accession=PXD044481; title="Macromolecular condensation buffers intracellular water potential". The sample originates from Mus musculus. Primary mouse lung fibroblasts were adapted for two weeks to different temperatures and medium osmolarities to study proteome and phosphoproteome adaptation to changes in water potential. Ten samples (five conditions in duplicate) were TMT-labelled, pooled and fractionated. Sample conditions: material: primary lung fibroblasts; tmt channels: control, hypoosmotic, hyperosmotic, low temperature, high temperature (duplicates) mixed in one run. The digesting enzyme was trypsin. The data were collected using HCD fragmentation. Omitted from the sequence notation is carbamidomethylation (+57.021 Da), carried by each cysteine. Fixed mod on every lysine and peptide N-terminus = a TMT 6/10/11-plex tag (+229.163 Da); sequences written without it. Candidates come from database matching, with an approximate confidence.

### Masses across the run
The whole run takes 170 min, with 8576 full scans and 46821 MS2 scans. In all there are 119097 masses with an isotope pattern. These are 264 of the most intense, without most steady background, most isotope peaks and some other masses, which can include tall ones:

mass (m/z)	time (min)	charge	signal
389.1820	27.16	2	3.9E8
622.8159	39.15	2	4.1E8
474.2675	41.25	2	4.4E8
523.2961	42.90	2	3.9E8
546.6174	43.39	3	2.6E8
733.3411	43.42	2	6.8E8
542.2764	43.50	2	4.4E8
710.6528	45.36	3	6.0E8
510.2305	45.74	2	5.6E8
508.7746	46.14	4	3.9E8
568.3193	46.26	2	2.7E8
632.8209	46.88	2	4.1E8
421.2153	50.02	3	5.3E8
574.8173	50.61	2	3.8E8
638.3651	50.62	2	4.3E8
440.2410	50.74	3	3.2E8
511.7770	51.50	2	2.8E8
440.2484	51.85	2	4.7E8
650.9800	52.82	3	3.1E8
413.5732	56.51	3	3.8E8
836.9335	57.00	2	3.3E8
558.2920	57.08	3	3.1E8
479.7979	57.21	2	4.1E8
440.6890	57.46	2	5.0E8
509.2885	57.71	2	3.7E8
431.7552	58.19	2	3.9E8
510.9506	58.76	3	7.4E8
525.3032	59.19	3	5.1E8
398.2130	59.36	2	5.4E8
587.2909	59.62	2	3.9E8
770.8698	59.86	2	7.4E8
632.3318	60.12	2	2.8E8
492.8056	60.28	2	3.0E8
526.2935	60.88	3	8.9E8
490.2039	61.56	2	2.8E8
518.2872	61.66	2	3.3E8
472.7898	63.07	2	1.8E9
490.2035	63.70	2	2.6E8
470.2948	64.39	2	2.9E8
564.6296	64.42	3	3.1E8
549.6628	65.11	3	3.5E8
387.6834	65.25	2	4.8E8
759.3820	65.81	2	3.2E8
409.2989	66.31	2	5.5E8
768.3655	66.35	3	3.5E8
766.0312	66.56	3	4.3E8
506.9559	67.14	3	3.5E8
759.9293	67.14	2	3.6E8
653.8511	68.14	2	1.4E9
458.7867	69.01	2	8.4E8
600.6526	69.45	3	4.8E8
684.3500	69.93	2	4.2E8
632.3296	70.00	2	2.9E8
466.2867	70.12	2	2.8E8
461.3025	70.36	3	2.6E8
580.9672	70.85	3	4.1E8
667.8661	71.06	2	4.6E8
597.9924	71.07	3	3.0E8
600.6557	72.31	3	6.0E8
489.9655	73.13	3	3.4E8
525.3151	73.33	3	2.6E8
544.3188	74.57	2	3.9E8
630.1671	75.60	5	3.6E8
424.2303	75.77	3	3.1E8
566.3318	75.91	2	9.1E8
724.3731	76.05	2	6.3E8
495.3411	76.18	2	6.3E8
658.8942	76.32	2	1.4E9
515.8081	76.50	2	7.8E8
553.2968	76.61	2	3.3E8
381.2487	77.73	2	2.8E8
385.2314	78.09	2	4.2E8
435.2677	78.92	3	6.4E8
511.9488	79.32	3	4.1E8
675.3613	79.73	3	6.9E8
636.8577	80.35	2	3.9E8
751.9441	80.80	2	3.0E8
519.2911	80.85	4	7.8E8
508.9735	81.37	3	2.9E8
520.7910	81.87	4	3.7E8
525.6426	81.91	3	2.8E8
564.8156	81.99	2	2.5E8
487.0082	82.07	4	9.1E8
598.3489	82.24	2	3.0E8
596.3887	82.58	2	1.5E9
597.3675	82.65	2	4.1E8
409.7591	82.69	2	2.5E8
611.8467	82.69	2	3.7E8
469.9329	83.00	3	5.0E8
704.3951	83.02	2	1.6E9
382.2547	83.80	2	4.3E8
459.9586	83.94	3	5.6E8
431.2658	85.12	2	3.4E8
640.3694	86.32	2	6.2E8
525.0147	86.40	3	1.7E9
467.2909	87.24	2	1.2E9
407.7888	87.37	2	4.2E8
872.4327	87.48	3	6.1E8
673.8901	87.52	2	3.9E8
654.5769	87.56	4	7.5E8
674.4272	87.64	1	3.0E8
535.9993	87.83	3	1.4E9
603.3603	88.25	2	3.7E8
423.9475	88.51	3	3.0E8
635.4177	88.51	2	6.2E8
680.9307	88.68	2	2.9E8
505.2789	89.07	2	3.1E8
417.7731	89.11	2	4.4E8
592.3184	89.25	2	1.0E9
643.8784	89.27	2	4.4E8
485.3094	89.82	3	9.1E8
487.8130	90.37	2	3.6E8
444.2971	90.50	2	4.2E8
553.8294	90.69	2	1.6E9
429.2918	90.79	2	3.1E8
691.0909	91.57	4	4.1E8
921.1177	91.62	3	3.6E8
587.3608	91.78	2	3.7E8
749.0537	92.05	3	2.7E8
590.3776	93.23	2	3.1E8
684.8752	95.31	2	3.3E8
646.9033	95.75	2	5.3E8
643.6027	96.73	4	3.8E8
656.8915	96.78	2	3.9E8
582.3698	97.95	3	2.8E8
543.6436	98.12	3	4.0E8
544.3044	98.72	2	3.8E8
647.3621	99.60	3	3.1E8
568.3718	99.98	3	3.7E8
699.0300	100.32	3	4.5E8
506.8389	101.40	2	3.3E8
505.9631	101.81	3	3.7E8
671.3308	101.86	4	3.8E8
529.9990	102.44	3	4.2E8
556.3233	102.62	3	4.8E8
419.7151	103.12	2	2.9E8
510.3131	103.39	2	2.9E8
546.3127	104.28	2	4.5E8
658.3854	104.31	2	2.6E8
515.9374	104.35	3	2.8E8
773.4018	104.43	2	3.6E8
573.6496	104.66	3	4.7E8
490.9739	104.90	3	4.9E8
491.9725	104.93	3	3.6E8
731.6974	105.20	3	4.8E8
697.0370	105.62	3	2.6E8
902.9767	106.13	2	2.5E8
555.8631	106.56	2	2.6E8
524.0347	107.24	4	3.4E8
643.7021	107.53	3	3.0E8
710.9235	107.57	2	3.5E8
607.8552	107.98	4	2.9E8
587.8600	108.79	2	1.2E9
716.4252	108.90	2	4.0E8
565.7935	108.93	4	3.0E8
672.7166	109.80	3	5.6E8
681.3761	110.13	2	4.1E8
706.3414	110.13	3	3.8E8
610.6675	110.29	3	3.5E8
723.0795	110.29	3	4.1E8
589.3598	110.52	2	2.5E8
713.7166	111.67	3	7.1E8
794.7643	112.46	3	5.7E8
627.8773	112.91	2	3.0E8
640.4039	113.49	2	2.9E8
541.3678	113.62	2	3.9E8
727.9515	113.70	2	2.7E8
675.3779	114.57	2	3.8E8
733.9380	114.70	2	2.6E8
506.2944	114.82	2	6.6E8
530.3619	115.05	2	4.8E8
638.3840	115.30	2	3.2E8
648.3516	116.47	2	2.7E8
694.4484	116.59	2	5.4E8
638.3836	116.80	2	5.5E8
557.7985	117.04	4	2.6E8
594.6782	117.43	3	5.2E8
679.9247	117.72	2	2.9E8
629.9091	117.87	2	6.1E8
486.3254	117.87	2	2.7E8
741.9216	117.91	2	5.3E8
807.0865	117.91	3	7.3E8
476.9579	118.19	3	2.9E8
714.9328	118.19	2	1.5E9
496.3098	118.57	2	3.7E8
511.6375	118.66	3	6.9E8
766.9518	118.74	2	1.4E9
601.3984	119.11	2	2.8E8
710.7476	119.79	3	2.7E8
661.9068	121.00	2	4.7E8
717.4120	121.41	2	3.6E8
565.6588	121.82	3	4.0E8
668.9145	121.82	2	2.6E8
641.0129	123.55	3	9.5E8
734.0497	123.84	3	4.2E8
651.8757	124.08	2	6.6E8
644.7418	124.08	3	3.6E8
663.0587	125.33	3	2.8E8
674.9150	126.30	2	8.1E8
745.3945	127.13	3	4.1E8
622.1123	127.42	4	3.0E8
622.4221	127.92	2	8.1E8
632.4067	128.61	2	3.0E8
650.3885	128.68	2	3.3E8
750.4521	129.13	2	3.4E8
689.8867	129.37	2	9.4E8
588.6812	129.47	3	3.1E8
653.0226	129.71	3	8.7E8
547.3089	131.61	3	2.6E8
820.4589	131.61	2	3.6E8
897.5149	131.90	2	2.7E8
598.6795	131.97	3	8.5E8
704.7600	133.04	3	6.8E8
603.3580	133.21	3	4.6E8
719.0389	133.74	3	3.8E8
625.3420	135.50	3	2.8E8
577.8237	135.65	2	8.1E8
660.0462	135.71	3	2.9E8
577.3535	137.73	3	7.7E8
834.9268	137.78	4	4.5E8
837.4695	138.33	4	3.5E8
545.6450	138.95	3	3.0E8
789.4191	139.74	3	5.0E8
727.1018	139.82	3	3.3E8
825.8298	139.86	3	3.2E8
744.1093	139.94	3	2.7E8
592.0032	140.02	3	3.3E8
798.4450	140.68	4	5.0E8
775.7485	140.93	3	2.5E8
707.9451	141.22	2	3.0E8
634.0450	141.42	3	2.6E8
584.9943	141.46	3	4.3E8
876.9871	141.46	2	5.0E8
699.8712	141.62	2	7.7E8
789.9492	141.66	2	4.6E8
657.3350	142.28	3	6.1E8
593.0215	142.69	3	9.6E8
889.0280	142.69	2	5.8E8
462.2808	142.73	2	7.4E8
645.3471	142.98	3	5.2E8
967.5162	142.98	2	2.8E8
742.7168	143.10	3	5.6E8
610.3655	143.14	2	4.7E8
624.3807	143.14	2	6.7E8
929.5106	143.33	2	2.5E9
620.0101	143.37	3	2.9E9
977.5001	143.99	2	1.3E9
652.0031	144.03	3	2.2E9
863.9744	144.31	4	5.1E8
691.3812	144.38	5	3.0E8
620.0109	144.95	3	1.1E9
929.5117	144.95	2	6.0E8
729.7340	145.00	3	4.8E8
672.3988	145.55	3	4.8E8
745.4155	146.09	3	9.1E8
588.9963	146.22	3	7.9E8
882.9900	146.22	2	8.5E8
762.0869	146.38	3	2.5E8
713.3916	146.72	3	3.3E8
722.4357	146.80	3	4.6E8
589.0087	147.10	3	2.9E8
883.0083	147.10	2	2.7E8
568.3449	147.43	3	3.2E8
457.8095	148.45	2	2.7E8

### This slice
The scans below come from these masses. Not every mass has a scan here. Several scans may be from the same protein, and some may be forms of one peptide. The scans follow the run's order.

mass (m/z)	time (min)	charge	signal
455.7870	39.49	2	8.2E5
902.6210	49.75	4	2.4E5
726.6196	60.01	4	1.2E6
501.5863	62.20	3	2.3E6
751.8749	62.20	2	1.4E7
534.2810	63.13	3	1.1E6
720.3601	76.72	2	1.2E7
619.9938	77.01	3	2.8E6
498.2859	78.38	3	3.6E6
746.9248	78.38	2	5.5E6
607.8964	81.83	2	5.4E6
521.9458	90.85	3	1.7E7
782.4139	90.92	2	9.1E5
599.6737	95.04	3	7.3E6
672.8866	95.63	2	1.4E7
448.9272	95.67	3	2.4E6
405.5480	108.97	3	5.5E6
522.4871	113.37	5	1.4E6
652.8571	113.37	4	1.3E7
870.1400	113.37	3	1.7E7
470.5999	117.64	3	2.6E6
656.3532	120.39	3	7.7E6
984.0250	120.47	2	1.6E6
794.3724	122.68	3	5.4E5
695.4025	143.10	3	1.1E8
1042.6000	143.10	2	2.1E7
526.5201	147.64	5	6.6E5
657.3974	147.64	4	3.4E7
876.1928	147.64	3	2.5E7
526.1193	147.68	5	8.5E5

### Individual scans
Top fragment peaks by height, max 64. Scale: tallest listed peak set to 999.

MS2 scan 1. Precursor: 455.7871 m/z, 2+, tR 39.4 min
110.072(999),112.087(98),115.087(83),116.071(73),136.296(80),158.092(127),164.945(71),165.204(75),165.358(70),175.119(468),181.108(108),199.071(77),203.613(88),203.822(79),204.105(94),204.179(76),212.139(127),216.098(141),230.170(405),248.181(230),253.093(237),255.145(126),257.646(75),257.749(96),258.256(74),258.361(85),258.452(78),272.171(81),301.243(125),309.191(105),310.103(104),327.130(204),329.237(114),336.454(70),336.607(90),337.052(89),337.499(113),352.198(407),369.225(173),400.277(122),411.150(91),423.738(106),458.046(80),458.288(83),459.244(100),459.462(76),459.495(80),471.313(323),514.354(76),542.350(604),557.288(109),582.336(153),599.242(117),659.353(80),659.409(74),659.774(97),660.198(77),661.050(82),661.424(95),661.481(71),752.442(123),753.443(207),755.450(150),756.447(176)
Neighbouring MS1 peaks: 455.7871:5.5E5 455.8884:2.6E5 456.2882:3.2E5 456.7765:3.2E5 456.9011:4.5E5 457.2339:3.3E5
Top candidate: VAAAPPR
P(correct): 99%
Source protein: Cdc42 effector protein 4 (Cdc42ep4, Q9JM96)
Ions assigned: 175.12 -> y1; 272.17 -> y2; 369.23 -> y3; 582.34 -> y6; 329.24 -> b1; 400.28 -> b2; 471.31 -> b3; 542.35 -> b4; 158.09 -> y1-NH3; 255.15 -> y2-NH3; 352.20 -> y3-NH3; 301.24 -> a1; 514.35 -> a4; 112.09 -> immonium R-NH3; 230.17 -> cleaved tag

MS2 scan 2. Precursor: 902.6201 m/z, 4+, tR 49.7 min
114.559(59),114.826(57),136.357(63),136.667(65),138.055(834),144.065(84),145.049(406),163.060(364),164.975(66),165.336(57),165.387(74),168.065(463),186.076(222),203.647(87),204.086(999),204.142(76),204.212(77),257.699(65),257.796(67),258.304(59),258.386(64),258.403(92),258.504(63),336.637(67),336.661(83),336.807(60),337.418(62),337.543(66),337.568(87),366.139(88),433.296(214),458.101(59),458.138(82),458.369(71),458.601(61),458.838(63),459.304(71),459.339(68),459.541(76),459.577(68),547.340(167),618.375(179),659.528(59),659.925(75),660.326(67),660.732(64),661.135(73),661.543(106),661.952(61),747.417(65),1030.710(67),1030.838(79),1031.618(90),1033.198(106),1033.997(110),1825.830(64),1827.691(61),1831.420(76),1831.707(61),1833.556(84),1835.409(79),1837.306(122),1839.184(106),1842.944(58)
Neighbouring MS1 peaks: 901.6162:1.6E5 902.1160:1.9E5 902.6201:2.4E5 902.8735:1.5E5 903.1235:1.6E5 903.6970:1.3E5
Top candidate: no confident match

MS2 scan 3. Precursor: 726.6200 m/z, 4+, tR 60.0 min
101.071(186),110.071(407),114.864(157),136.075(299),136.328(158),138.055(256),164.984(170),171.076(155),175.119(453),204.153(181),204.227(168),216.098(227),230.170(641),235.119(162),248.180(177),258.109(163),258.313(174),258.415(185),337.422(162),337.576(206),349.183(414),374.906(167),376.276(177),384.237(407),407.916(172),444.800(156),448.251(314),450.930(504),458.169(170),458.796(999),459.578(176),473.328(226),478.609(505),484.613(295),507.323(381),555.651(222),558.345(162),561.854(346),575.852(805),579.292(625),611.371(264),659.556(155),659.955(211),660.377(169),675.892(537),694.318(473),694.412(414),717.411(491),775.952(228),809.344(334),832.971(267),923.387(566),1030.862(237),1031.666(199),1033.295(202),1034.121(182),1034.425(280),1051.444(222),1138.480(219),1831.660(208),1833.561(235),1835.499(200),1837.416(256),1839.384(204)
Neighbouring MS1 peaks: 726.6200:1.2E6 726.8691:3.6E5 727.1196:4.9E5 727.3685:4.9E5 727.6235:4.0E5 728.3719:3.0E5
Top candidate: TVKEPHAETVNTSQNDDMVSSR
P(correct): 99%
Source protein: Protein ELYS (Ahctf1, Q8CJF7)
Ions assigned: 175.12 -> y1; 349.18 -> y3; 448.25 -> y4; 579.29 -> y5; 694.32 -> y6; 809.34 -> y7; 923.39 -> y8; 1051.44 -> y9; 1138.48 -> y10; 458.80 -> b4^2; 507.32 -> b5^2; 575.85 -> b6^2; 384.24 -> b6^3; 611.37 -> b7^2; 407.92 -> b7^3; 675.89 -> b8^2; 450.93 -> b8^3; 484.61 -> b9^3; 775.95 -> b10^2; 832.97 -> b11^2; 555.65 -> b11^3; 1034.43 -> y9-NH3; 717.41 -> b9-H2O^2; 216.10 -> int. NT; 235.12 -> int. PH; 101.07 -> immonium Q; 110.07 -> immonium H; 230.17 -> cleaved tag

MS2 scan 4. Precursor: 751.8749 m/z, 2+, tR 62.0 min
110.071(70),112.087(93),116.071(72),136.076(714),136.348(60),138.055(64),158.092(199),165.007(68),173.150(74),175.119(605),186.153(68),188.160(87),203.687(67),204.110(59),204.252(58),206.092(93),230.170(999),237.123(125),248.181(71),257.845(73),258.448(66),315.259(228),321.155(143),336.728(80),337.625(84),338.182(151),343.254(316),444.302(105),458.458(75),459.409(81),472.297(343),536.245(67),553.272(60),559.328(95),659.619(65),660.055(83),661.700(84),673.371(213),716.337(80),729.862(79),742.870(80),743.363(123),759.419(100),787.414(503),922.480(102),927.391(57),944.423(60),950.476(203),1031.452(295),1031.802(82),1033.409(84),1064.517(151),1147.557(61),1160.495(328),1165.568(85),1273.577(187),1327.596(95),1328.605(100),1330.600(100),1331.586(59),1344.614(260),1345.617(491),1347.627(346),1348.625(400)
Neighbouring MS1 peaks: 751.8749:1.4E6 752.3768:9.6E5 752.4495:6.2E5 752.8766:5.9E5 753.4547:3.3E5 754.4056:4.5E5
Top candidate: LESNNYNTYR
P(correct): 99%
Source protein: Fibroblast growth factor 2 (Fgf2, P15655)
Ions assigned: 175.12 -> y1; 338.18 -> y2; 553.27 -> y4; 716.34 -> y5; 944.42 -> y7; 1031.45 -> y8; 1160.50 -> y9; 343.25 -> b1; 472.30 -> b2; 559.33 -> b3; 673.37 -> b4; 787.41 -> b5; 950.48 -> b6; 1064.52 -> b7; 1165.57 -> b8; 158.09 -> y1-NH3; 321.16 -> y2-NH3; 536.25 -> y4-NH3; 927.39 -> y7-NH3; 1147.56 -> b8-H2O; 315.26 -> a1; 444.30 -> a2; 759.42 -> a5; 922.48 -> a6; 742.87 -> p-H2O^2; 743.36 -> p-NH3^2; 112.09 -> immonium R-NH3; 136.08 -> immonium Y; 230.17 -> cleaved tag

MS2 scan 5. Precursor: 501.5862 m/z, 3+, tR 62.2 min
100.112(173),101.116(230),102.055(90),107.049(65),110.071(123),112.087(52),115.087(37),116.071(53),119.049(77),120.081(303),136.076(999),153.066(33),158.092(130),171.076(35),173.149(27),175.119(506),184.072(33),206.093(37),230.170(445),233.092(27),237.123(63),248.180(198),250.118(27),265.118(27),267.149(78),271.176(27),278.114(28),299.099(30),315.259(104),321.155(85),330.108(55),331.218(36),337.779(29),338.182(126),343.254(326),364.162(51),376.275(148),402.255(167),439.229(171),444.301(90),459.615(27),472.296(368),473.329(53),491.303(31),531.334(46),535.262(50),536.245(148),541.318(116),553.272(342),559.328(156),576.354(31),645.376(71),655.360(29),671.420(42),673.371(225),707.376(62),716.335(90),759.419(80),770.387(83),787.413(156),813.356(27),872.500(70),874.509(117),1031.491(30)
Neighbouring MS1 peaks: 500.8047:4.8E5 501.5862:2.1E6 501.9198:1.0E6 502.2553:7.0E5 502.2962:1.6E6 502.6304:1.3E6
The same neutral mass as scan 4, at another charge and at about the same time. The peaks in common include that scan's b2, b3, b4, b5, y1, y2, y4 and y5.
Top candidate: LESNNYNTYR
P(correct): 99%
Source protein: Fibroblast growth factor 2 (Fgf2, P15655)
Ions assigned: 175.12 -> y1; 338.18 -> y2; 439.23 -> y3; 553.27 -> y4; 716.34 -> y5; 343.25 -> b1; 472.30 -> b2; 559.33 -> b3; 673.37 -> b4; 787.41 -> b5; 158.09 -> y1-NH3; 321.16 -> y2-NH3; 535.26 -> y4-H2O; 536.25 -> y4-NH3; 813.36 -> y6-NH3; 541.32 -> b3-H2O; 655.36 -> b4-H2O; 770.39 -> b5-NH3; 315.26 -> a1; 444.30 -> a2; 531.33 -> a3; 645.38 -> a4; 759.42 -> a5; 237.12 -> int. TY-CO; 250.12 -> int. NY-CO; 265.12 -> int. TY; 278.11 -> int. NY; 102.06 -> immonium E; 112.09 -> immonium R-NH3; 136.08 -> immonium Y; 230.17 -> cleaved tag

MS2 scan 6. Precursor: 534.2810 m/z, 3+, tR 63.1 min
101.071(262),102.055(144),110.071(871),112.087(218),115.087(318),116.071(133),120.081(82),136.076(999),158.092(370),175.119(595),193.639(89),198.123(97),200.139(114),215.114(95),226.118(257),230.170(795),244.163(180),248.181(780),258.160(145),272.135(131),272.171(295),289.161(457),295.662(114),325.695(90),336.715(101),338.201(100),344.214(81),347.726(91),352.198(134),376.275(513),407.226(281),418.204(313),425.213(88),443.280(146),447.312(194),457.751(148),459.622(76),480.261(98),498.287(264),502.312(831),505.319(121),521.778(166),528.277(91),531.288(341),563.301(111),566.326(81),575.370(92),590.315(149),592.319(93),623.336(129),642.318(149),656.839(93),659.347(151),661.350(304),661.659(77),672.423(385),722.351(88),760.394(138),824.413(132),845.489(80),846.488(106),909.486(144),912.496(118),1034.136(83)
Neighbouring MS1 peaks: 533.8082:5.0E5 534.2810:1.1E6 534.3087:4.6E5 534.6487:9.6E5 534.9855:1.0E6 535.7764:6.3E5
Top candidate: REYYTQLEGGR
P(correct): 99%
Source protein: Protein ELYS (Ahctf1, Q8CJF7)
Ions assigned: 175.12 -> y1; 289.16 -> y3; 418.20 -> y4; 531.29 -> y5; 659.35 -> y6; 760.39 -> y7; 193.64 -> b1^2; 258.16 -> b2^2; 592.32 -> b7^2; 656.84 -> b8^2; 158.09 -> y1-NH3; 215.11 -> y2-NH3; 272.14 -> y3-NH3; 642.32 -> y6-NH3; 498.29 -> b2-NH3; 661.35 -> b3-NH3; 824.41 -> b4-NH3; 528.28 -> p-H2O^3; 101.07 -> immonium Q; 102.06 -> immonium E; 112.09 -> immonium R-NH3; 136.08 -> immonium Y; 230.17 -> cleaved tag

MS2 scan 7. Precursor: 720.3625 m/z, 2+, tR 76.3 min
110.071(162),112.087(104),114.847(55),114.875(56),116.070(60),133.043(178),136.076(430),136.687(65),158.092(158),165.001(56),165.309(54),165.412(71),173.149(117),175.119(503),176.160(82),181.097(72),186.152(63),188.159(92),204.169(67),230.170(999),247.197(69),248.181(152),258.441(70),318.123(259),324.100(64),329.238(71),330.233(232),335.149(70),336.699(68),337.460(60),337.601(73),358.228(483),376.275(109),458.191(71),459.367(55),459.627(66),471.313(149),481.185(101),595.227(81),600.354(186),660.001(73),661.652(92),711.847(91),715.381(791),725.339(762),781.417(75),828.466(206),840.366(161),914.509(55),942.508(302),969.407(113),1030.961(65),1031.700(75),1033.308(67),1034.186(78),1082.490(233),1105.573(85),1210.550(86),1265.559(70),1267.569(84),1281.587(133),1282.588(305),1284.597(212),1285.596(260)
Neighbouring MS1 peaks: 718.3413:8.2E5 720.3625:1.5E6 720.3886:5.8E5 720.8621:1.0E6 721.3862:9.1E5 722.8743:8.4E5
Top candidate: QLEDLNYCR
P(correct): 99%
Source protein: Nuclear pore complex protein Nup88 (Nup88, Q8CEC0)
Ions assigned: 175.12 -> y1; 335.15 -> y2; 725.34 -> y5; 840.37 -> y6; 969.41 -> y7; 1082.49 -> y8; 358.23 -> b1; 471.31 -> b2; 600.35 -> b3; 715.38 -> b4; 828.47 -> b5; 942.51 -> b6; 1105.57 -> b7; 158.09 -> y1-NH3; 318.12 -> y2-NH3; 481.19 -> y3-NH3; 595.23 -> y4-NH3; 330.23 -> a1; 914.51 -> a6; 711.85 -> p-NH3^2; 324.10 -> int. YC; 112.09 -> immonium R-NH3; 133.04 -> immonium C(cam); 136.08 -> immonium Y; 230.17 -> cleaved tag

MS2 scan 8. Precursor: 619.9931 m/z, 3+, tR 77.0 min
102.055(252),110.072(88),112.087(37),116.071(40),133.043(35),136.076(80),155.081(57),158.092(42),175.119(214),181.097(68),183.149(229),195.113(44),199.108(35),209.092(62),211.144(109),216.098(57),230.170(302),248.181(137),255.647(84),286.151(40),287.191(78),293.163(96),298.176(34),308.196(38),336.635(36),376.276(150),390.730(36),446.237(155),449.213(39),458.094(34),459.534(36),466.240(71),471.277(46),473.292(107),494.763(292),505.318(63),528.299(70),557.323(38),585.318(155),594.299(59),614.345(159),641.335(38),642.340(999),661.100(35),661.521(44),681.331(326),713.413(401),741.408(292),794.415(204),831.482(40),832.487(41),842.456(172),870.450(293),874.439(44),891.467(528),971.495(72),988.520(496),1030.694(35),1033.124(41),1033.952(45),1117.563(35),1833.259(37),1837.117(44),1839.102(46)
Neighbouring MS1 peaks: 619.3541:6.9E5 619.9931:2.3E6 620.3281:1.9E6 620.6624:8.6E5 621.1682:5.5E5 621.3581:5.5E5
Top candidate: GPSGGGVEPPLSQYQR
P(correct): 99%
Source protein: Nuclear pore complex protein Nup88 (Nup88, Q8CEC0)
Ions assigned: 175.12 -> y1; 466.24 -> y3; 594.30 -> y4; 681.33 -> y5; 794.42 -> y6; 891.47 -> y7; 446.24 -> y7^2; 988.52 -> y8; 494.76 -> y8^2; 1117.56 -> y9; 287.19 -> b1; 471.28 -> b3; 528.30 -> b4; 585.32 -> b5; 642.34 -> b6; 741.41 -> b7; 870.45 -> b8; 158.09 -> y1-NH3; 286.15 -> y2-NH3; 449.21 -> y3-NH3; 874.44 -> y7-NH3; 971.50 -> y8-NH3; 557.32 -> a5; 614.35 -> a6; 713.41 -> a7; 842.46 -> a8; 183.15 -> int. PL-CO; 195.11 -> int. PP; 211.14 -> int. PL; 216.10 -> int. SQ; 298.18 -> int. PLS; 308.20 -> int. PPL; 102.06 -> immonium E; 112.09 -> immonium R-NH3; 136.08 -> immonium Y; 230.17 -> cleaved tag

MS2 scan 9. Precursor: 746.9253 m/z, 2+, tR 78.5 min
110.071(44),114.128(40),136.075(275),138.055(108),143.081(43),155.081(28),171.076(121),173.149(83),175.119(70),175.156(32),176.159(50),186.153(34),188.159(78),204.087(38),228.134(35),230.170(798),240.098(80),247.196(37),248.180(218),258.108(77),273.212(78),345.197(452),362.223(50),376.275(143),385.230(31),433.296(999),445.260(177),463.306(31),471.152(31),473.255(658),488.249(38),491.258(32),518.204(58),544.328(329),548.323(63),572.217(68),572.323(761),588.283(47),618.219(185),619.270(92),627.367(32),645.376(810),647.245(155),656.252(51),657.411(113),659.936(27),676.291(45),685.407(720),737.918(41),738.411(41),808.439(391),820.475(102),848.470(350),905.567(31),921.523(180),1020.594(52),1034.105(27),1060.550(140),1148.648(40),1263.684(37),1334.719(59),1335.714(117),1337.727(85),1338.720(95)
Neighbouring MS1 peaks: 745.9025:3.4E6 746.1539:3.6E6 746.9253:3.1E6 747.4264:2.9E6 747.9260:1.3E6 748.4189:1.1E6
Top candidate: DQVIYPDGK
P(correct): 99%
Source protein: ATP-binding cassette sub-family D member 3 (Abcd3, P55096)
Ions assigned: 376.28 -> y1; 433.30 -> y2; 548.32 -> y3; 645.38 -> y4; 808.44 -> y5; 921.52 -> y6; 1020.59 -> y7; 1148.65 -> y8; 345.20 -> b1; 473.26 -> b2; 572.32 -> b3; 685.41 -> b4; 848.47 -> b5; 1060.55 -> b7; 627.37 -> y4-H2O; 445.26 -> a2; 544.33 -> a3; 657.41 -> a4; 820.48 -> a5; 737.92 -> p-H2O^2; 738.41 -> p-NH3^2; 228.13 -> int. QV; 136.08 -> immonium Y; 230.17 -> cleaved tag

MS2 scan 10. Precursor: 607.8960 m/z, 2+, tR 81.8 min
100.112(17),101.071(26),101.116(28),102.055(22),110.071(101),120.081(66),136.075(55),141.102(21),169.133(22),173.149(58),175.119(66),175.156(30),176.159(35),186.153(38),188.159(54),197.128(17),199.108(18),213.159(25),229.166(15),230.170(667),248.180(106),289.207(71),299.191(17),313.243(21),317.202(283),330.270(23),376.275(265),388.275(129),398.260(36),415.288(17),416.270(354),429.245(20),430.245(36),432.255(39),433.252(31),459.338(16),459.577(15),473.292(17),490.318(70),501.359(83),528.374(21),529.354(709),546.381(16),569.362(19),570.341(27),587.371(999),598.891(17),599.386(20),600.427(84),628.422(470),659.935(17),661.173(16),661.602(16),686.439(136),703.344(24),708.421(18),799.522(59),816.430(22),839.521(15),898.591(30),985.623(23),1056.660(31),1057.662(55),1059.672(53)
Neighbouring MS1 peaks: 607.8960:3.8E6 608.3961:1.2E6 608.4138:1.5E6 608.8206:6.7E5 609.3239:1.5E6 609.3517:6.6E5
Top candidate: SVLVPNK
P(correct): 99%
Source protein: Protein ELYS (Ahctf1, Q8CJF7)
Ions assigned: 376.28 -> y1; 490.32 -> y2; 587.37 -> y3; 686.44 -> y4; 799.52 -> y5; 898.59 -> y6; 317.20 -> b1; 416.27 -> b2; 529.35 -> b3; 628.42 -> b4; 839.52 -> b6; 473.29 -> y2-NH3; 569.36 -> y3-H2O; 570.34 -> y3-NH3; 398.26 -> b2-H2O; 289.21 -> a1; 388.28 -> a2; 501.36 -> a3; 600.43 -> a4; 598.89 -> p-H2O^2; 599.39 -> p-NH3^2; 169.13 -> int. VP-CO; 197.13 -> int. VP; 213.16 -> int. VL; 230.17 -> cleaved tag

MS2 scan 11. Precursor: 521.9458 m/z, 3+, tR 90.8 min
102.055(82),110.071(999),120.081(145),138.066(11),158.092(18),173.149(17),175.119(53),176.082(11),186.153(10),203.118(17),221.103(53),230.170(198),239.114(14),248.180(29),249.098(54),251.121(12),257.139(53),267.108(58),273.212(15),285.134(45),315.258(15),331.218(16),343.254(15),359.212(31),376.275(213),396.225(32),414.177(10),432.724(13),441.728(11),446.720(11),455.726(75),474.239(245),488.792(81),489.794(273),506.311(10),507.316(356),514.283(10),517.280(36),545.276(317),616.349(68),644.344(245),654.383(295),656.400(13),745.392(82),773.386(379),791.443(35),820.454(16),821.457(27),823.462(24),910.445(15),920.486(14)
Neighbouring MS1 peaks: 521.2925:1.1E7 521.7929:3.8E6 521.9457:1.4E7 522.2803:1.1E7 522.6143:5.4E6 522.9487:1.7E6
Top candidate: EDAVEHFMK
P(correct): 99%
Source protein: Poly [ADP-ribose] polymerase (Parp1, Q921K2)
Ions assigned: 376.28 -> y1; 507.32 -> y2; 654.38 -> y3; 791.44 -> y4; 396.23 -> y4^2; 920.49 -> y5; 359.21 -> b1; 474.24 -> b2; 545.28 -> b3; 644.34 -> b4; 773.39 -> b5; 910.45 -> b6; 455.73 -> b6^2; 446.72 -> b6-H2O^2; 331.22 -> a1; 517.28 -> a3; 616.35 -> a4; 745.39 -> a5; 239.11 -> int. EH-CO; 249.10 -> int. EH-H2O; 257.14 -> int. HF-CO; 267.11 -> int. EH; 285.13 -> int. HF; 414.18 -> int. EHF; 102.06 -> immonium E; 110.07 -> immonium H; 120.08 -> immonium F; 230.17 -> cleaved tag

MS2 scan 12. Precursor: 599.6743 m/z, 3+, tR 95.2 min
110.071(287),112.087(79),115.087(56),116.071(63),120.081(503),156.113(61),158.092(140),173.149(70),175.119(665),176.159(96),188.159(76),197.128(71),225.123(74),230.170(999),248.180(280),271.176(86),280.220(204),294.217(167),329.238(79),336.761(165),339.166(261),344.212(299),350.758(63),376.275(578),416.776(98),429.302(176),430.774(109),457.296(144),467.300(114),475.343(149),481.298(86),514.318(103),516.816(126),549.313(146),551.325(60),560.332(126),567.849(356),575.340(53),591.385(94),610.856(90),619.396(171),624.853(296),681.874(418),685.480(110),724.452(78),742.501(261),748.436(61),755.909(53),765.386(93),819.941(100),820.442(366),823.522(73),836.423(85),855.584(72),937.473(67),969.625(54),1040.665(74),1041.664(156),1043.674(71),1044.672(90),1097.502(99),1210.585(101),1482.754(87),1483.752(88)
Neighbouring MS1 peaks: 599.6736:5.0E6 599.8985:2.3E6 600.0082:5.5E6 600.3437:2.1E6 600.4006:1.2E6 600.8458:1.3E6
Top candidate: KICTASENFLR
P(correct): 99%
Source protein: Neuronal membrane glycoprotein M6-a (Gpm6a, P35802)
Ions assigned: 175.12 -> y1; 549.31 -> y4; 765.39 -> y6; 836.42 -> y7; 937.47 -> y8; 1097.50 -> y9; 1210.59 -> y10; 294.22 -> b1^2; 350.76 -> b2^2; 430.77 -> b3^2; 481.30 -> b4^2; 516.82 -> b5^2; 560.33 -> b6^2; 624.85 -> b7^2; 681.87 -> b8^2; 158.09 -> y1-NH3; 271.18 -> y2-NH3; 551.33 -> b6-H2O^2; 112.09 -> immonium R-NH3; 120.08 -> immonium F; 230.17 -> cleaved tag
Another precursor seems to contribute: NIGPLVK (2+, m/z 599.90): 376.28 -> y1; 457.30 -> b2; 475.34 -> y2; 514.32 -> b3; 685.48 -> y4; 724.45 -> b5; 742.50 -> y5; 823.52 -> b6; 855.58 -> y6

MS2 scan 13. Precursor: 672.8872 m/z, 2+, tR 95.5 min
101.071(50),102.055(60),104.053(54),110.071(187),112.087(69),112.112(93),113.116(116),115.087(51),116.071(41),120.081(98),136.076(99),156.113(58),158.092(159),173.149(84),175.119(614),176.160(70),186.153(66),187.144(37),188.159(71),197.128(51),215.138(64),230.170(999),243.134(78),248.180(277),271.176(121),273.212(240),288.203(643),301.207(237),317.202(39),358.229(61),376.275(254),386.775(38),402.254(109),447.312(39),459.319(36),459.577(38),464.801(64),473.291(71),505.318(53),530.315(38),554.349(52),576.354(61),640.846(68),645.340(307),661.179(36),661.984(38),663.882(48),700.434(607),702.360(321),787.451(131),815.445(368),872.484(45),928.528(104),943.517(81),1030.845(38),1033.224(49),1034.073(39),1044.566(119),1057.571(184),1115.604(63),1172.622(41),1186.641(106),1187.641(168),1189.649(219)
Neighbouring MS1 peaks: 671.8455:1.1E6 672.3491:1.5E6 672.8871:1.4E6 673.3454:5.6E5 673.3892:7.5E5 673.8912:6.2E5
Top candidate: ATAGDGLIELR
P(correct): 99%
Source protein: Prohibitin 1 (Phb1, P67778)
Ions assigned: 175.12 -> y1; 288.20 -> y2; 700.43 -> y6; 872.48 -> y8; 943.52 -> y9; 1044.57 -> y10; 301.21 -> b1; 402.25 -> b2; 473.29 -> b3; 530.32 -> b4; 645.34 -> b5; 702.36 -> b6; 815.45 -> b7; 928.53 -> b8; 1057.57 -> b9; 158.09 -> y1-NH3; 271.18 -> y2-NH3; 273.21 -> a1; 787.45 -> a7; 663.88 -> p-H2O^2; 215.14 -> int. IE-CO; 243.13 -> int. IE; 102.06 -> immonium E; 112.09 -> immonium R-NH3; 230.17 -> cleaved tag

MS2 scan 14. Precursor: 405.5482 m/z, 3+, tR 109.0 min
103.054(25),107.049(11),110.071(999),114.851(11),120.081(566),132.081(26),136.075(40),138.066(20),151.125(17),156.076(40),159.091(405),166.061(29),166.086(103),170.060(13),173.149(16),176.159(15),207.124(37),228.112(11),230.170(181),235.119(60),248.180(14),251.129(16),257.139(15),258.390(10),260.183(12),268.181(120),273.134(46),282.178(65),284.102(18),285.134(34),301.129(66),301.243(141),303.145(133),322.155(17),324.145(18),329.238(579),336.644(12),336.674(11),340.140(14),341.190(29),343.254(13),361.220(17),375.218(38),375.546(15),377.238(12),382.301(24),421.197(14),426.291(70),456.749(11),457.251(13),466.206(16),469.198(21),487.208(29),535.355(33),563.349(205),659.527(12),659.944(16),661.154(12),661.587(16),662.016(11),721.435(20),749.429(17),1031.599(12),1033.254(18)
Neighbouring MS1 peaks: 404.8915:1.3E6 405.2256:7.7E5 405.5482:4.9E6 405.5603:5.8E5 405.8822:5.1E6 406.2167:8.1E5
Top candidate: VPHWYHF
P(correct): 95%
Source protein: Poly [ADP-ribose] polymerase (Parp1, Q921K2)
Ions assigned: 166.09 -> y1; 303.15 -> y2; 466.21 -> y3; 329.24 -> b1; 426.29 -> b2; 563.35 -> b3; 282.18 -> b3^2; 749.43 -> b4; 375.22 -> b4^2; 456.75 -> b5^2; 285.13 -> y2-H2O; 301.24 -> a1; 535.36 -> a3; 721.44 -> a4; 207.12 -> int. PH-CO; 235.12 -> int. PH; 273.13 -> int. YH-CO; 301.13 -> int. YH; 324.15 -> int. HW; 421.20 -> int. PHW; 487.21 -> int. HWY; 110.07 -> immonium H; 120.08 -> immonium F; 136.08 -> immonium Y; 159.09 -> immonium W; 230.17 -> cleaved tag

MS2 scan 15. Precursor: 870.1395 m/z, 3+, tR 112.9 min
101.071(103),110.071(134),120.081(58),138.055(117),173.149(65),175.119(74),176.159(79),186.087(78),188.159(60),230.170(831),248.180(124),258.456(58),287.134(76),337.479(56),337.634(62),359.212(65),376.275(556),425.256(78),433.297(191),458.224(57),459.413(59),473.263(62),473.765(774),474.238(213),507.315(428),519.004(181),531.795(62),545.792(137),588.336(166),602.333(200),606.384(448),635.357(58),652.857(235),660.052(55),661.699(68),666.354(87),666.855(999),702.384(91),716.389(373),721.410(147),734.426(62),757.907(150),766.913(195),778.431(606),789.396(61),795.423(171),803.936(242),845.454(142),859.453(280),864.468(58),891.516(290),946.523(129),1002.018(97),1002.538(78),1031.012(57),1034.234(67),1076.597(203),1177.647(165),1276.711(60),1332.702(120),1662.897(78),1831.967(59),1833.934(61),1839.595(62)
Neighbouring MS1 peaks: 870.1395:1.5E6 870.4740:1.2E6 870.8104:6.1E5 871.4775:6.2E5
Top candidate: EDKDGSLEVTGQLGDVMK
P(correct): 99%
Source protein: Lon protease homolog, mitochondrial (Lonp1, Q8CGK3)
Ions assigned: 376.28 -> y1; 507.32 -> y2; 606.38 -> y3; 721.41 -> y4; 778.43 -> y5; 891.52 -> y6; 1076.60 -> y8; 1177.65 -> y9; 1276.71 -> y10; 1662.90 -> y14; 359.21 -> b1; 474.24 -> b2; 946.52 -> b4; 473.77 -> b4^2; 545.79 -> b6^2; 602.33 -> b7^2; 1332.70 -> b8; 666.86 -> b8^2; 716.39 -> b9^2; 766.91 -> b10^2; 795.42 -> b11^2; 859.45 -> b12^2; 1002.02 -> b15^2; 757.91 -> b10-H2O^2; 864.47 -> p-NH3^3; 186.09 -> int. GQ; 287.13 -> int. TGQ; 101.07 -> immonium Q; 230.17 -> cleaved tag

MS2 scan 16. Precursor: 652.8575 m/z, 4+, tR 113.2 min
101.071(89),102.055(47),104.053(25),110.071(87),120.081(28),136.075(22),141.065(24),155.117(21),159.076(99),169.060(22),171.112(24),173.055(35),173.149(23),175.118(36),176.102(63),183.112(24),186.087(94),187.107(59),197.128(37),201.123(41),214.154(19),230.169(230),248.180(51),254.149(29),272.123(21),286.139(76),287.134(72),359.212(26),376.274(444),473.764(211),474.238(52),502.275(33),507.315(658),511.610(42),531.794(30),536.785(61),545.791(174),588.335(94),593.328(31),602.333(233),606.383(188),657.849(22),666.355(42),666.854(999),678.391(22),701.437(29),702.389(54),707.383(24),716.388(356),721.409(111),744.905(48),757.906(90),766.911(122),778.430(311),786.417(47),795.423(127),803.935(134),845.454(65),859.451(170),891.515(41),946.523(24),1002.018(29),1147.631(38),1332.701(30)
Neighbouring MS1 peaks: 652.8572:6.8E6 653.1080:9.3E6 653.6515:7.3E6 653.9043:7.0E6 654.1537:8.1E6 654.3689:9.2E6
The same neutral mass as scan 15, at another charge and at about the same time. The peaks in common include that scan's b12^2, b15^2, y1, y2, y3, y4, y5 and y6.
Top candidate: EDKDGSLEVTGQLGDVMK
P(correct): 99%
Source protein: Lon protease homolog, mitochondrial (Lonp1, Q8CGK3)
Ions assigned: 376.27 -> y1; 507.32 -> y2; 606.38 -> y3; 721.41 -> y4; 778.43 -> y5; 891.52 -> y6; 359.21 -> b1; 474.24 -> b2; 946.52 -> b4; 473.76 -> b4^2; 502.28 -> b5^2; 545.79 -> b6^2; 602.33 -> b7^2; 1332.70 -> b8; 666.85 -> b8^2; 716.39 -> b9^2; 766.91 -> b10^2; 795.42 -> b11^2; 859.45 -> b12^2; 1002.02 -> b15^2; 536.79 -> b6-H2O^2; 593.33 -> b7-H2O^2; 657.85 -> b8-H2O^2; 707.38 -> b9-H2O^2; 757.91 -> b10-H2O^2; 786.42 -> b11-H2O^2; 141.07 -> int. TG-H2O; 159.08 -> int. TG; 171.11 -> int. LG; 173.06 -> int. DG; 183.11 -> int. SL-H2O; 186.09 -> int. GQ; 201.12 -> int. SL; 272.12 -> int. GDV; 286.14 -> int. LGD; 287.13 -> int. TGQ; 101.07 -> immonium Q; 102.06 -> immonium E; 104.05 -> immonium M; 230.17 -> cleaved tag

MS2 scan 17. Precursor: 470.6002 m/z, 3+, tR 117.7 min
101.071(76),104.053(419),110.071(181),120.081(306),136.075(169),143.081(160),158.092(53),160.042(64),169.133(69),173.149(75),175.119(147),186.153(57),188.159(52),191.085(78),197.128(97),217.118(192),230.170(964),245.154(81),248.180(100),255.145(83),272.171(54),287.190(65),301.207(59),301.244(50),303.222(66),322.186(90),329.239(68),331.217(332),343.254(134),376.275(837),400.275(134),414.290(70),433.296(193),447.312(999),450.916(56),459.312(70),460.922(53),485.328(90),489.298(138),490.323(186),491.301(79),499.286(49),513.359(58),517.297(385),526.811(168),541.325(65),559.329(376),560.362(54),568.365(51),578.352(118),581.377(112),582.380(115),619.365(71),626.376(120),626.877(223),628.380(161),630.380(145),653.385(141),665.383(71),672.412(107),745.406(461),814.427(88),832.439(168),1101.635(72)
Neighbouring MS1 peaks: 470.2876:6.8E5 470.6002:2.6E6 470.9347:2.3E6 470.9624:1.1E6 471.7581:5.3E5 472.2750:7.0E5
Top candidate: TWLDSMAK
P(correct): 99%
Source protein: Dedicator of cytokinesis protein 11 (Dock11, A2AF47)
Ions assigned: 376.28 -> y1; 447.31 -> y2; 578.35 -> y3; 665.38 -> y4; 331.22 -> b1; 517.30 -> b2; 630.38 -> b3; 745.41 -> b4; 832.44 -> b5; 499.29 -> b2-H2O; 814.43 -> b5-H2O; 303.22 -> a1; 489.30 -> a2; 104.05 -> immonium M; 230.17 -> cleaved tag

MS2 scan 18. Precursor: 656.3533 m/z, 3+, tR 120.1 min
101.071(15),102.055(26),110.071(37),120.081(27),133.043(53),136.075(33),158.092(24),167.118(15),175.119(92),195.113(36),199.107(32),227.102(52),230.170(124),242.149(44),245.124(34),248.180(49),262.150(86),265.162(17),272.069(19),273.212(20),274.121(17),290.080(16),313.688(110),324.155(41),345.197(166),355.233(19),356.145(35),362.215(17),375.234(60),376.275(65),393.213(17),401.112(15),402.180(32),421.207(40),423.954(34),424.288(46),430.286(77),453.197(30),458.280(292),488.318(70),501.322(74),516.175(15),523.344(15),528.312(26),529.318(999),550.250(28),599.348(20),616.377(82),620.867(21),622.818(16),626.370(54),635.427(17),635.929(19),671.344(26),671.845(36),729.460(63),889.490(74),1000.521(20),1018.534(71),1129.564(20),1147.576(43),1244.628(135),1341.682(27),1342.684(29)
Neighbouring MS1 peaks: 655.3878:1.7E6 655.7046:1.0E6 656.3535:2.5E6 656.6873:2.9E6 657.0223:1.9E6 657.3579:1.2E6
Top candidate: DLAPPPEECLQLISR
P(correct): 99%
Source protein: Nuclear pore complex protein Nup88 (Nup88, Q8CEC0)
Ions assigned: 175.12 -> y1; 262.15 -> y2; 375.23 -> y3; 488.32 -> y4; 616.38 -> y5; 729.46 -> y6; 889.49 -> y7; 1018.53 -> y8; 1147.58 -> y9; 1244.63 -> y10; 622.82 -> y10^2; 1341.68 -> y11; 671.34 -> y11^2; 345.20 -> b1; 458.28 -> b2; 529.32 -> b3; 626.37 -> b4; 158.09 -> y1-NH3; 245.12 -> y2-NH3; 599.35 -> y5-NH3; 1000.52 -> y8-H2O; 1129.56 -> y9-H2O; 430.29 -> a2; 501.32 -> a3; 167.12 -> int. PP-CO; 195.11 -> int. PP; 199.11 -> int. PE-CO; 227.10 -> int. PE; 242.15 -> int. LQ; 272.07 -> int. EC-H2O; 274.12 -> int. CL; 290.08 -> int. EC; 324.16 -> int. PPE; 355.23 -> int. LQL; 356.15 -> int. PEE; 402.18 -> int. CLQ; 421.21 -> int. PPPE; 453.20 -> int. PPEE; 516.18 -> int. PEEC; 550.25 -> int. PPPEE; 101.07 -> immonium Q; 102.06 -> immonium E; 133.04 -> immonium C(cam); 230.17 -> cleaved tag; 671.85 -> y11^2 13C; 1342.68 -> y11 13C

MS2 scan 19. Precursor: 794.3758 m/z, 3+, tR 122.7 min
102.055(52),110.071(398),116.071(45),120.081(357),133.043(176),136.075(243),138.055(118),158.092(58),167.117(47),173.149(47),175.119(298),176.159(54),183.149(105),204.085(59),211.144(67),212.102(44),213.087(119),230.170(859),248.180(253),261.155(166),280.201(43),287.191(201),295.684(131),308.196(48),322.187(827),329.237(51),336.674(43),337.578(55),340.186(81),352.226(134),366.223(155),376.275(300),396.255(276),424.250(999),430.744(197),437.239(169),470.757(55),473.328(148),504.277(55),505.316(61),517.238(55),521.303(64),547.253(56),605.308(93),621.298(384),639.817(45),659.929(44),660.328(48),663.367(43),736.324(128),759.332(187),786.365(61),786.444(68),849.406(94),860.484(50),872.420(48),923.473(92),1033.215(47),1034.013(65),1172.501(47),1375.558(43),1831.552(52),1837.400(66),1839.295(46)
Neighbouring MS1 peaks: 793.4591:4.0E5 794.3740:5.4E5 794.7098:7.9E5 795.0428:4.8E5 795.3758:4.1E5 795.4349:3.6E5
Top candidate: GHPPLEFSDCYLDSPDFR
P(correct): 99%
Source protein: Oligophrenin-1 (Ophn1, Q99J31)
Ions assigned: 175.12 -> y1; 322.19 -> y2; 621.30 -> y5; 736.32 -> y6; 849.41 -> y7; 1172.50 -> y9; 287.19 -> b1; 424.25 -> b2; 521.30 -> b3; 261.16 -> b3^2; 366.22 -> b5^2; 860.48 -> b6; 430.74 -> b6^2; 504.28 -> b7^2; 605.31 -> b9^2; 158.09 -> y1-NH3; 517.24 -> y4-NH3; 396.26 -> a2; 183.15 -> int. PL-CO; 211.14 -> int. PL; 213.09 -> int. PD; 308.20 -> int. PPL; 340.19 -> int. PLE; 437.24 -> int. PPLE; 102.06 -> immonium E; 110.07 -> immonium H; 120.08 -> immonium F; 133.04 -> immonium C(cam); 136.08 -> immonium Y; 230.17 -> cleaved tag

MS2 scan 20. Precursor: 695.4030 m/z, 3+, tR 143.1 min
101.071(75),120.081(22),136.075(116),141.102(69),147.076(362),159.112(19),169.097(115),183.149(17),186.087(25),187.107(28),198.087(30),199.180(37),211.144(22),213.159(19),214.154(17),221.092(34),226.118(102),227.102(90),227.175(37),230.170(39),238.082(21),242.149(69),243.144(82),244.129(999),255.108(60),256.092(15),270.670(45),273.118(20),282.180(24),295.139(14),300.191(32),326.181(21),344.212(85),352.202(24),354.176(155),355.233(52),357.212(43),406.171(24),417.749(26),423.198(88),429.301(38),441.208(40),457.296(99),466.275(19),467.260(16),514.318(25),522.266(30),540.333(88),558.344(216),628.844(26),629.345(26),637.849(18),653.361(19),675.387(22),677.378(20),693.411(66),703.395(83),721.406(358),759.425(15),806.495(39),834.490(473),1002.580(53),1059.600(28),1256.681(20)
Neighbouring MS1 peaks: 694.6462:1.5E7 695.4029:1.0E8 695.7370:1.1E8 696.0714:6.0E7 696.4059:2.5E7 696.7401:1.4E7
Top candidate: NITYLPAGQSVLLQLPQ
P(correct): 99%
Source protein: Prohibitin 1 (Phb1, P67778)
Ions assigned: 147.08 -> y1; 244.13 -> y2; 357.21 -> y3; 344.21 -> b1; 457.30 -> b2; 558.34 -> b3; 721.41 -> b4; 834.49 -> b5; 1002.58 -> b7; 1059.60 -> b8; 226.12 -> y2-H2O; 227.10 -> y2-NH3; 467.26 -> y4-H2O; 540.33 -> b3-H2O; 703.40 -> b4-H2O; 1256.68 -> b10-H2O; 429.30 -> a2; 693.41 -> a4; 806.50 -> a5; 141.10 -> int. PA-CO; 159.11 -> int. SV-CO; 169.10 -> int. PA; 183.15 -> int. LP-CO; 186.09 -> int. GQ; 187.11 -> int. SV; 199.18 -> int. LL-CO; 211.14 -> int. LP; 213.16 -> int. VL; 214.15 -> int. LQ-CO; 227.18 -> int. LL; 242.15 -> int. LQ; 255.11 -> int. GQS-H2O; 273.12 -> int. GQS; 282.18 -> int. LPA; 300.19 -> int. SVL; 354.18 -> int. PAGQ; 355.23 -> int. LLQ; 441.21 -> int. PAGQS; 101.07 -> immonium Q; 136.08 -> immonium Y; 230.17 -> cleaved tag

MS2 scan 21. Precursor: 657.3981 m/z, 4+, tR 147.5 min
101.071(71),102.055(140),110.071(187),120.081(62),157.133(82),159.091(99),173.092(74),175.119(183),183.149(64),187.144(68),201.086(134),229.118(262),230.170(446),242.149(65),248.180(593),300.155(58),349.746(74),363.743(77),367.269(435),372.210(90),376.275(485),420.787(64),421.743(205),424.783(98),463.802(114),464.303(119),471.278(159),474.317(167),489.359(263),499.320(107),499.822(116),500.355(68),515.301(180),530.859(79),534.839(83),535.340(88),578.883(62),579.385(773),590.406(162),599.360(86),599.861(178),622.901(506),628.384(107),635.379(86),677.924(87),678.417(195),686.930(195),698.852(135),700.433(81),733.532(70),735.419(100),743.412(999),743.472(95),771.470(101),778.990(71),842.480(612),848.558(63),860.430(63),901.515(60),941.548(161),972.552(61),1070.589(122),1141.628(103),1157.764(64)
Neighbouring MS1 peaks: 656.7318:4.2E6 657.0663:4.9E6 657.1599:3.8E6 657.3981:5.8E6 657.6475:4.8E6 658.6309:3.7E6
Top candidate: DGLLDVVEALQSPLVDKK
P(correct): 99%
Source protein: Acyl-coenzyme A thioesterase 2, mitochondrial (Acot2, Q9QYR9)
Ions assigned: 376.28 -> y1; 733.53 -> y2; 367.27 -> y2^2; 848.56 -> y3; 424.78 -> y3^2; 474.32 -> y4^2; 530.86 -> y5^2; 1157.76 -> y6; 579.39 -> y6^2; 622.90 -> y7^2; 686.93 -> y8^2; 743.47 -> y9^2; 778.99 -> y10^2; 515.30 -> b3; 628.38 -> b4; 743.41 -> b5; 842.48 -> b6; 941.55 -> b7; 1070.59 -> b8; 1141.63 -> b9; 677.92 -> y8-H2O^2; 678.42 -> y8-NH3^2; 173.09 -> int. EA-CO; 201.09 -> int. EA; 229.12 -> int. LD; 242.15 -> int. LQ; 300.16 -> int. VEA; 101.07 -> immonium Q; 102.06 -> immonium E; 230.17 -> cleaved tag

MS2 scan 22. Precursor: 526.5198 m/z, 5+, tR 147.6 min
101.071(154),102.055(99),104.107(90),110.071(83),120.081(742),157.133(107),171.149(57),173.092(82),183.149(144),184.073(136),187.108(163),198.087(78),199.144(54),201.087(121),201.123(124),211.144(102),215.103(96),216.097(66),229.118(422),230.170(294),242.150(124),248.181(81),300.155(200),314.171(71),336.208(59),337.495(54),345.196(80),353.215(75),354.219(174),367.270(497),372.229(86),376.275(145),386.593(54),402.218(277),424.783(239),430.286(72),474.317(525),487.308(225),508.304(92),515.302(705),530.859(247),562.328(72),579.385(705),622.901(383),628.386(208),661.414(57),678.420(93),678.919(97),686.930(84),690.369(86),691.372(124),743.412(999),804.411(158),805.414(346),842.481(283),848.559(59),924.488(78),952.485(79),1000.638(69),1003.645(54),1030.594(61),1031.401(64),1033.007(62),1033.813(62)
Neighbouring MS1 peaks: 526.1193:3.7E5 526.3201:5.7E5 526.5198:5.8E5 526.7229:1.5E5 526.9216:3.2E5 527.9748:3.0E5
Top candidate: DGLLDVVEALQSPLVDKK as its M+2 isotope
P(correct): 99%
Source protein: Acyl-coenzyme A thioesterase 2, mitochondrial (Acot2, Q9QYR9)
Ions assigned: 376.28 -> y1; 367.27 -> y2^2; 848.56 -> y3; 424.78 -> y3^2; 474.32 -> y4^2; 530.86 -> y5^2; 579.39 -> y6^2; 386.59 -> y6^3; 622.90 -> y7^2; 686.93 -> y8^2; 345.20 -> b1; 402.22 -> b2; 515.30 -> b3; 628.39 -> b4; 743.41 -> b5; 842.48 -> b6; 678.42 -> y8-NH3^2; 487.31 -> a3; 171.15 -> int. VV-CO; 173.09 -> int. EA-CO; 183.15 -> int. PL-CO; 187.11 -> int. DV-CO; 198.09 -> int. QS-H2O; 199.14 -> int. VV; 201.09 -> int. EA; 201.12 -> int. LD-CO; 211.14 -> int. PL; 215.10 -> int. DV; 216.10 -> int. QS; 229.12 -> int. LD; 242.15 -> int. LQ; 300.16 -> int. VEA; 314.17 -> int. DVV; 101.07 -> immonium Q; 102.06 -> immonium E; 230.17 -> cleaved tag; 678.92 -> y8-NH3^2 13C

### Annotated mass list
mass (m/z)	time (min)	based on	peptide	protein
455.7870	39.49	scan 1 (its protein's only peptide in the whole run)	VAAAPPR	Cdc42ep4 (rests on one peptide)
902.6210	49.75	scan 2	unknown	-
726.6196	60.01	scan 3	TVKEPHAETVNTSQNDDMVSSR	Ahctf1
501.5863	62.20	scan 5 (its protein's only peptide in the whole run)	LESNNYNTYR	Fgf2 (rests on one peptide)
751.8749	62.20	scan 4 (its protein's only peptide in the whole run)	LESNNYNTYR	Fgf2 (rests on one peptide)
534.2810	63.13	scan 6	REYYTQLEGGR	Ahctf1
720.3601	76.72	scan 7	QLEDLNYCR	Nup88
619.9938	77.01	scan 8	GPSGGGVEPPLSQYQR	Nup88
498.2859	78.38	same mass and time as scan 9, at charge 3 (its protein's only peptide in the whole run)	DQVIYPDGK	Abcd3 (rests on one peptide)
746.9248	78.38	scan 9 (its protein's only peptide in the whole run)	DQVIYPDGK	Abcd3 (rests on one peptide)
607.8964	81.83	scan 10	SVLVPNK	Ahctf1
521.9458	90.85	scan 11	EDAVEHFMK	Parp1
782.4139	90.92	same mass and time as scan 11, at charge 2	EDAVEHFMK	Parp1
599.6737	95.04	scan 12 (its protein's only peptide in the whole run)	KICTASENFLR	Gpm6a (rests on one peptide)
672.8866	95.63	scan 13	ATAGDGLIELR	Phb1
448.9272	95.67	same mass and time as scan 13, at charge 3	ATAGDGLIELR	Phb1
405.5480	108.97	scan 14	VPHWYHF	Parp1
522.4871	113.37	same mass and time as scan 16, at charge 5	EDKDGSLEVTGQLGDVMK	Lonp1
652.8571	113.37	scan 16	EDKDGSLEVTGQLGDVMK	Lonp1
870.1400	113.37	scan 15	EDKDGSLEVTGQLGDVMK	Lonp1
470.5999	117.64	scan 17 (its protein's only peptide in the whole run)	TWLDSMAK	Dock11 (rests on one peptide)
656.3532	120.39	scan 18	DLAPPPEECLQLISR	Nup88
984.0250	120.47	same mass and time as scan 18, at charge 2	DLAPPPEECLQLISR	Nup88
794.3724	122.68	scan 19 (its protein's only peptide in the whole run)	GHPPLEFSDCYLDSPDFR	Ophn1 (rests on one peptide)
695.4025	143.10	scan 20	NITYLPAGQSVLLQLPQ	Phb1
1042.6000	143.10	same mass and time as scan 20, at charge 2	NITYLPAGQSVLLQLPQ	Phb1
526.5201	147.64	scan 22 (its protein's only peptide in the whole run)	DGLLDVVEALQSPLVDKK as its M+2 isotope	Acot2 (rests on one peptide)
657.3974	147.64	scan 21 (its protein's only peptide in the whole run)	DGLLDVVEALQSPLVDKK	Acot2 (rests on one peptide)
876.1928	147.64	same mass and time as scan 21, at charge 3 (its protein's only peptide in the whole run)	DGLLDVVEALQSPLVDKK	Acot2 (rests on one peptide)
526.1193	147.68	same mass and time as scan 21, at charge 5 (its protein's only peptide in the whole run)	DGLLDVVEALQSPLVDKK	Acot2 (rests on one peptide)

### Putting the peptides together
- Scans 3, 6 and 10: 3 peptides of Protein ELYS (Ahctf1, Q8CJF7). These scans cover residues 254-264, 1713-1734 and 2007-2013 of its 2243 residues.
- Scans 7, 8 and 18: 3 peptides of Nuclear pore complex protein Nup88 (Nup88, Q8CEC0). These scans cover residues 87-102, 559-573 and 607-615 of its 753 residues.
- Scans 11 and 14: 2 peptides of Poly [ADP-ribose] polymerase (Parp1, Q921K2). These scans cover residues 48-54 and 608-616 of its 1014 residues.
- Scans 13 and 20: 2 peptides of Prohibitin 1 (Phb1, P67778). These scans cover residues 229-239 and 256-272 of its 272 residues.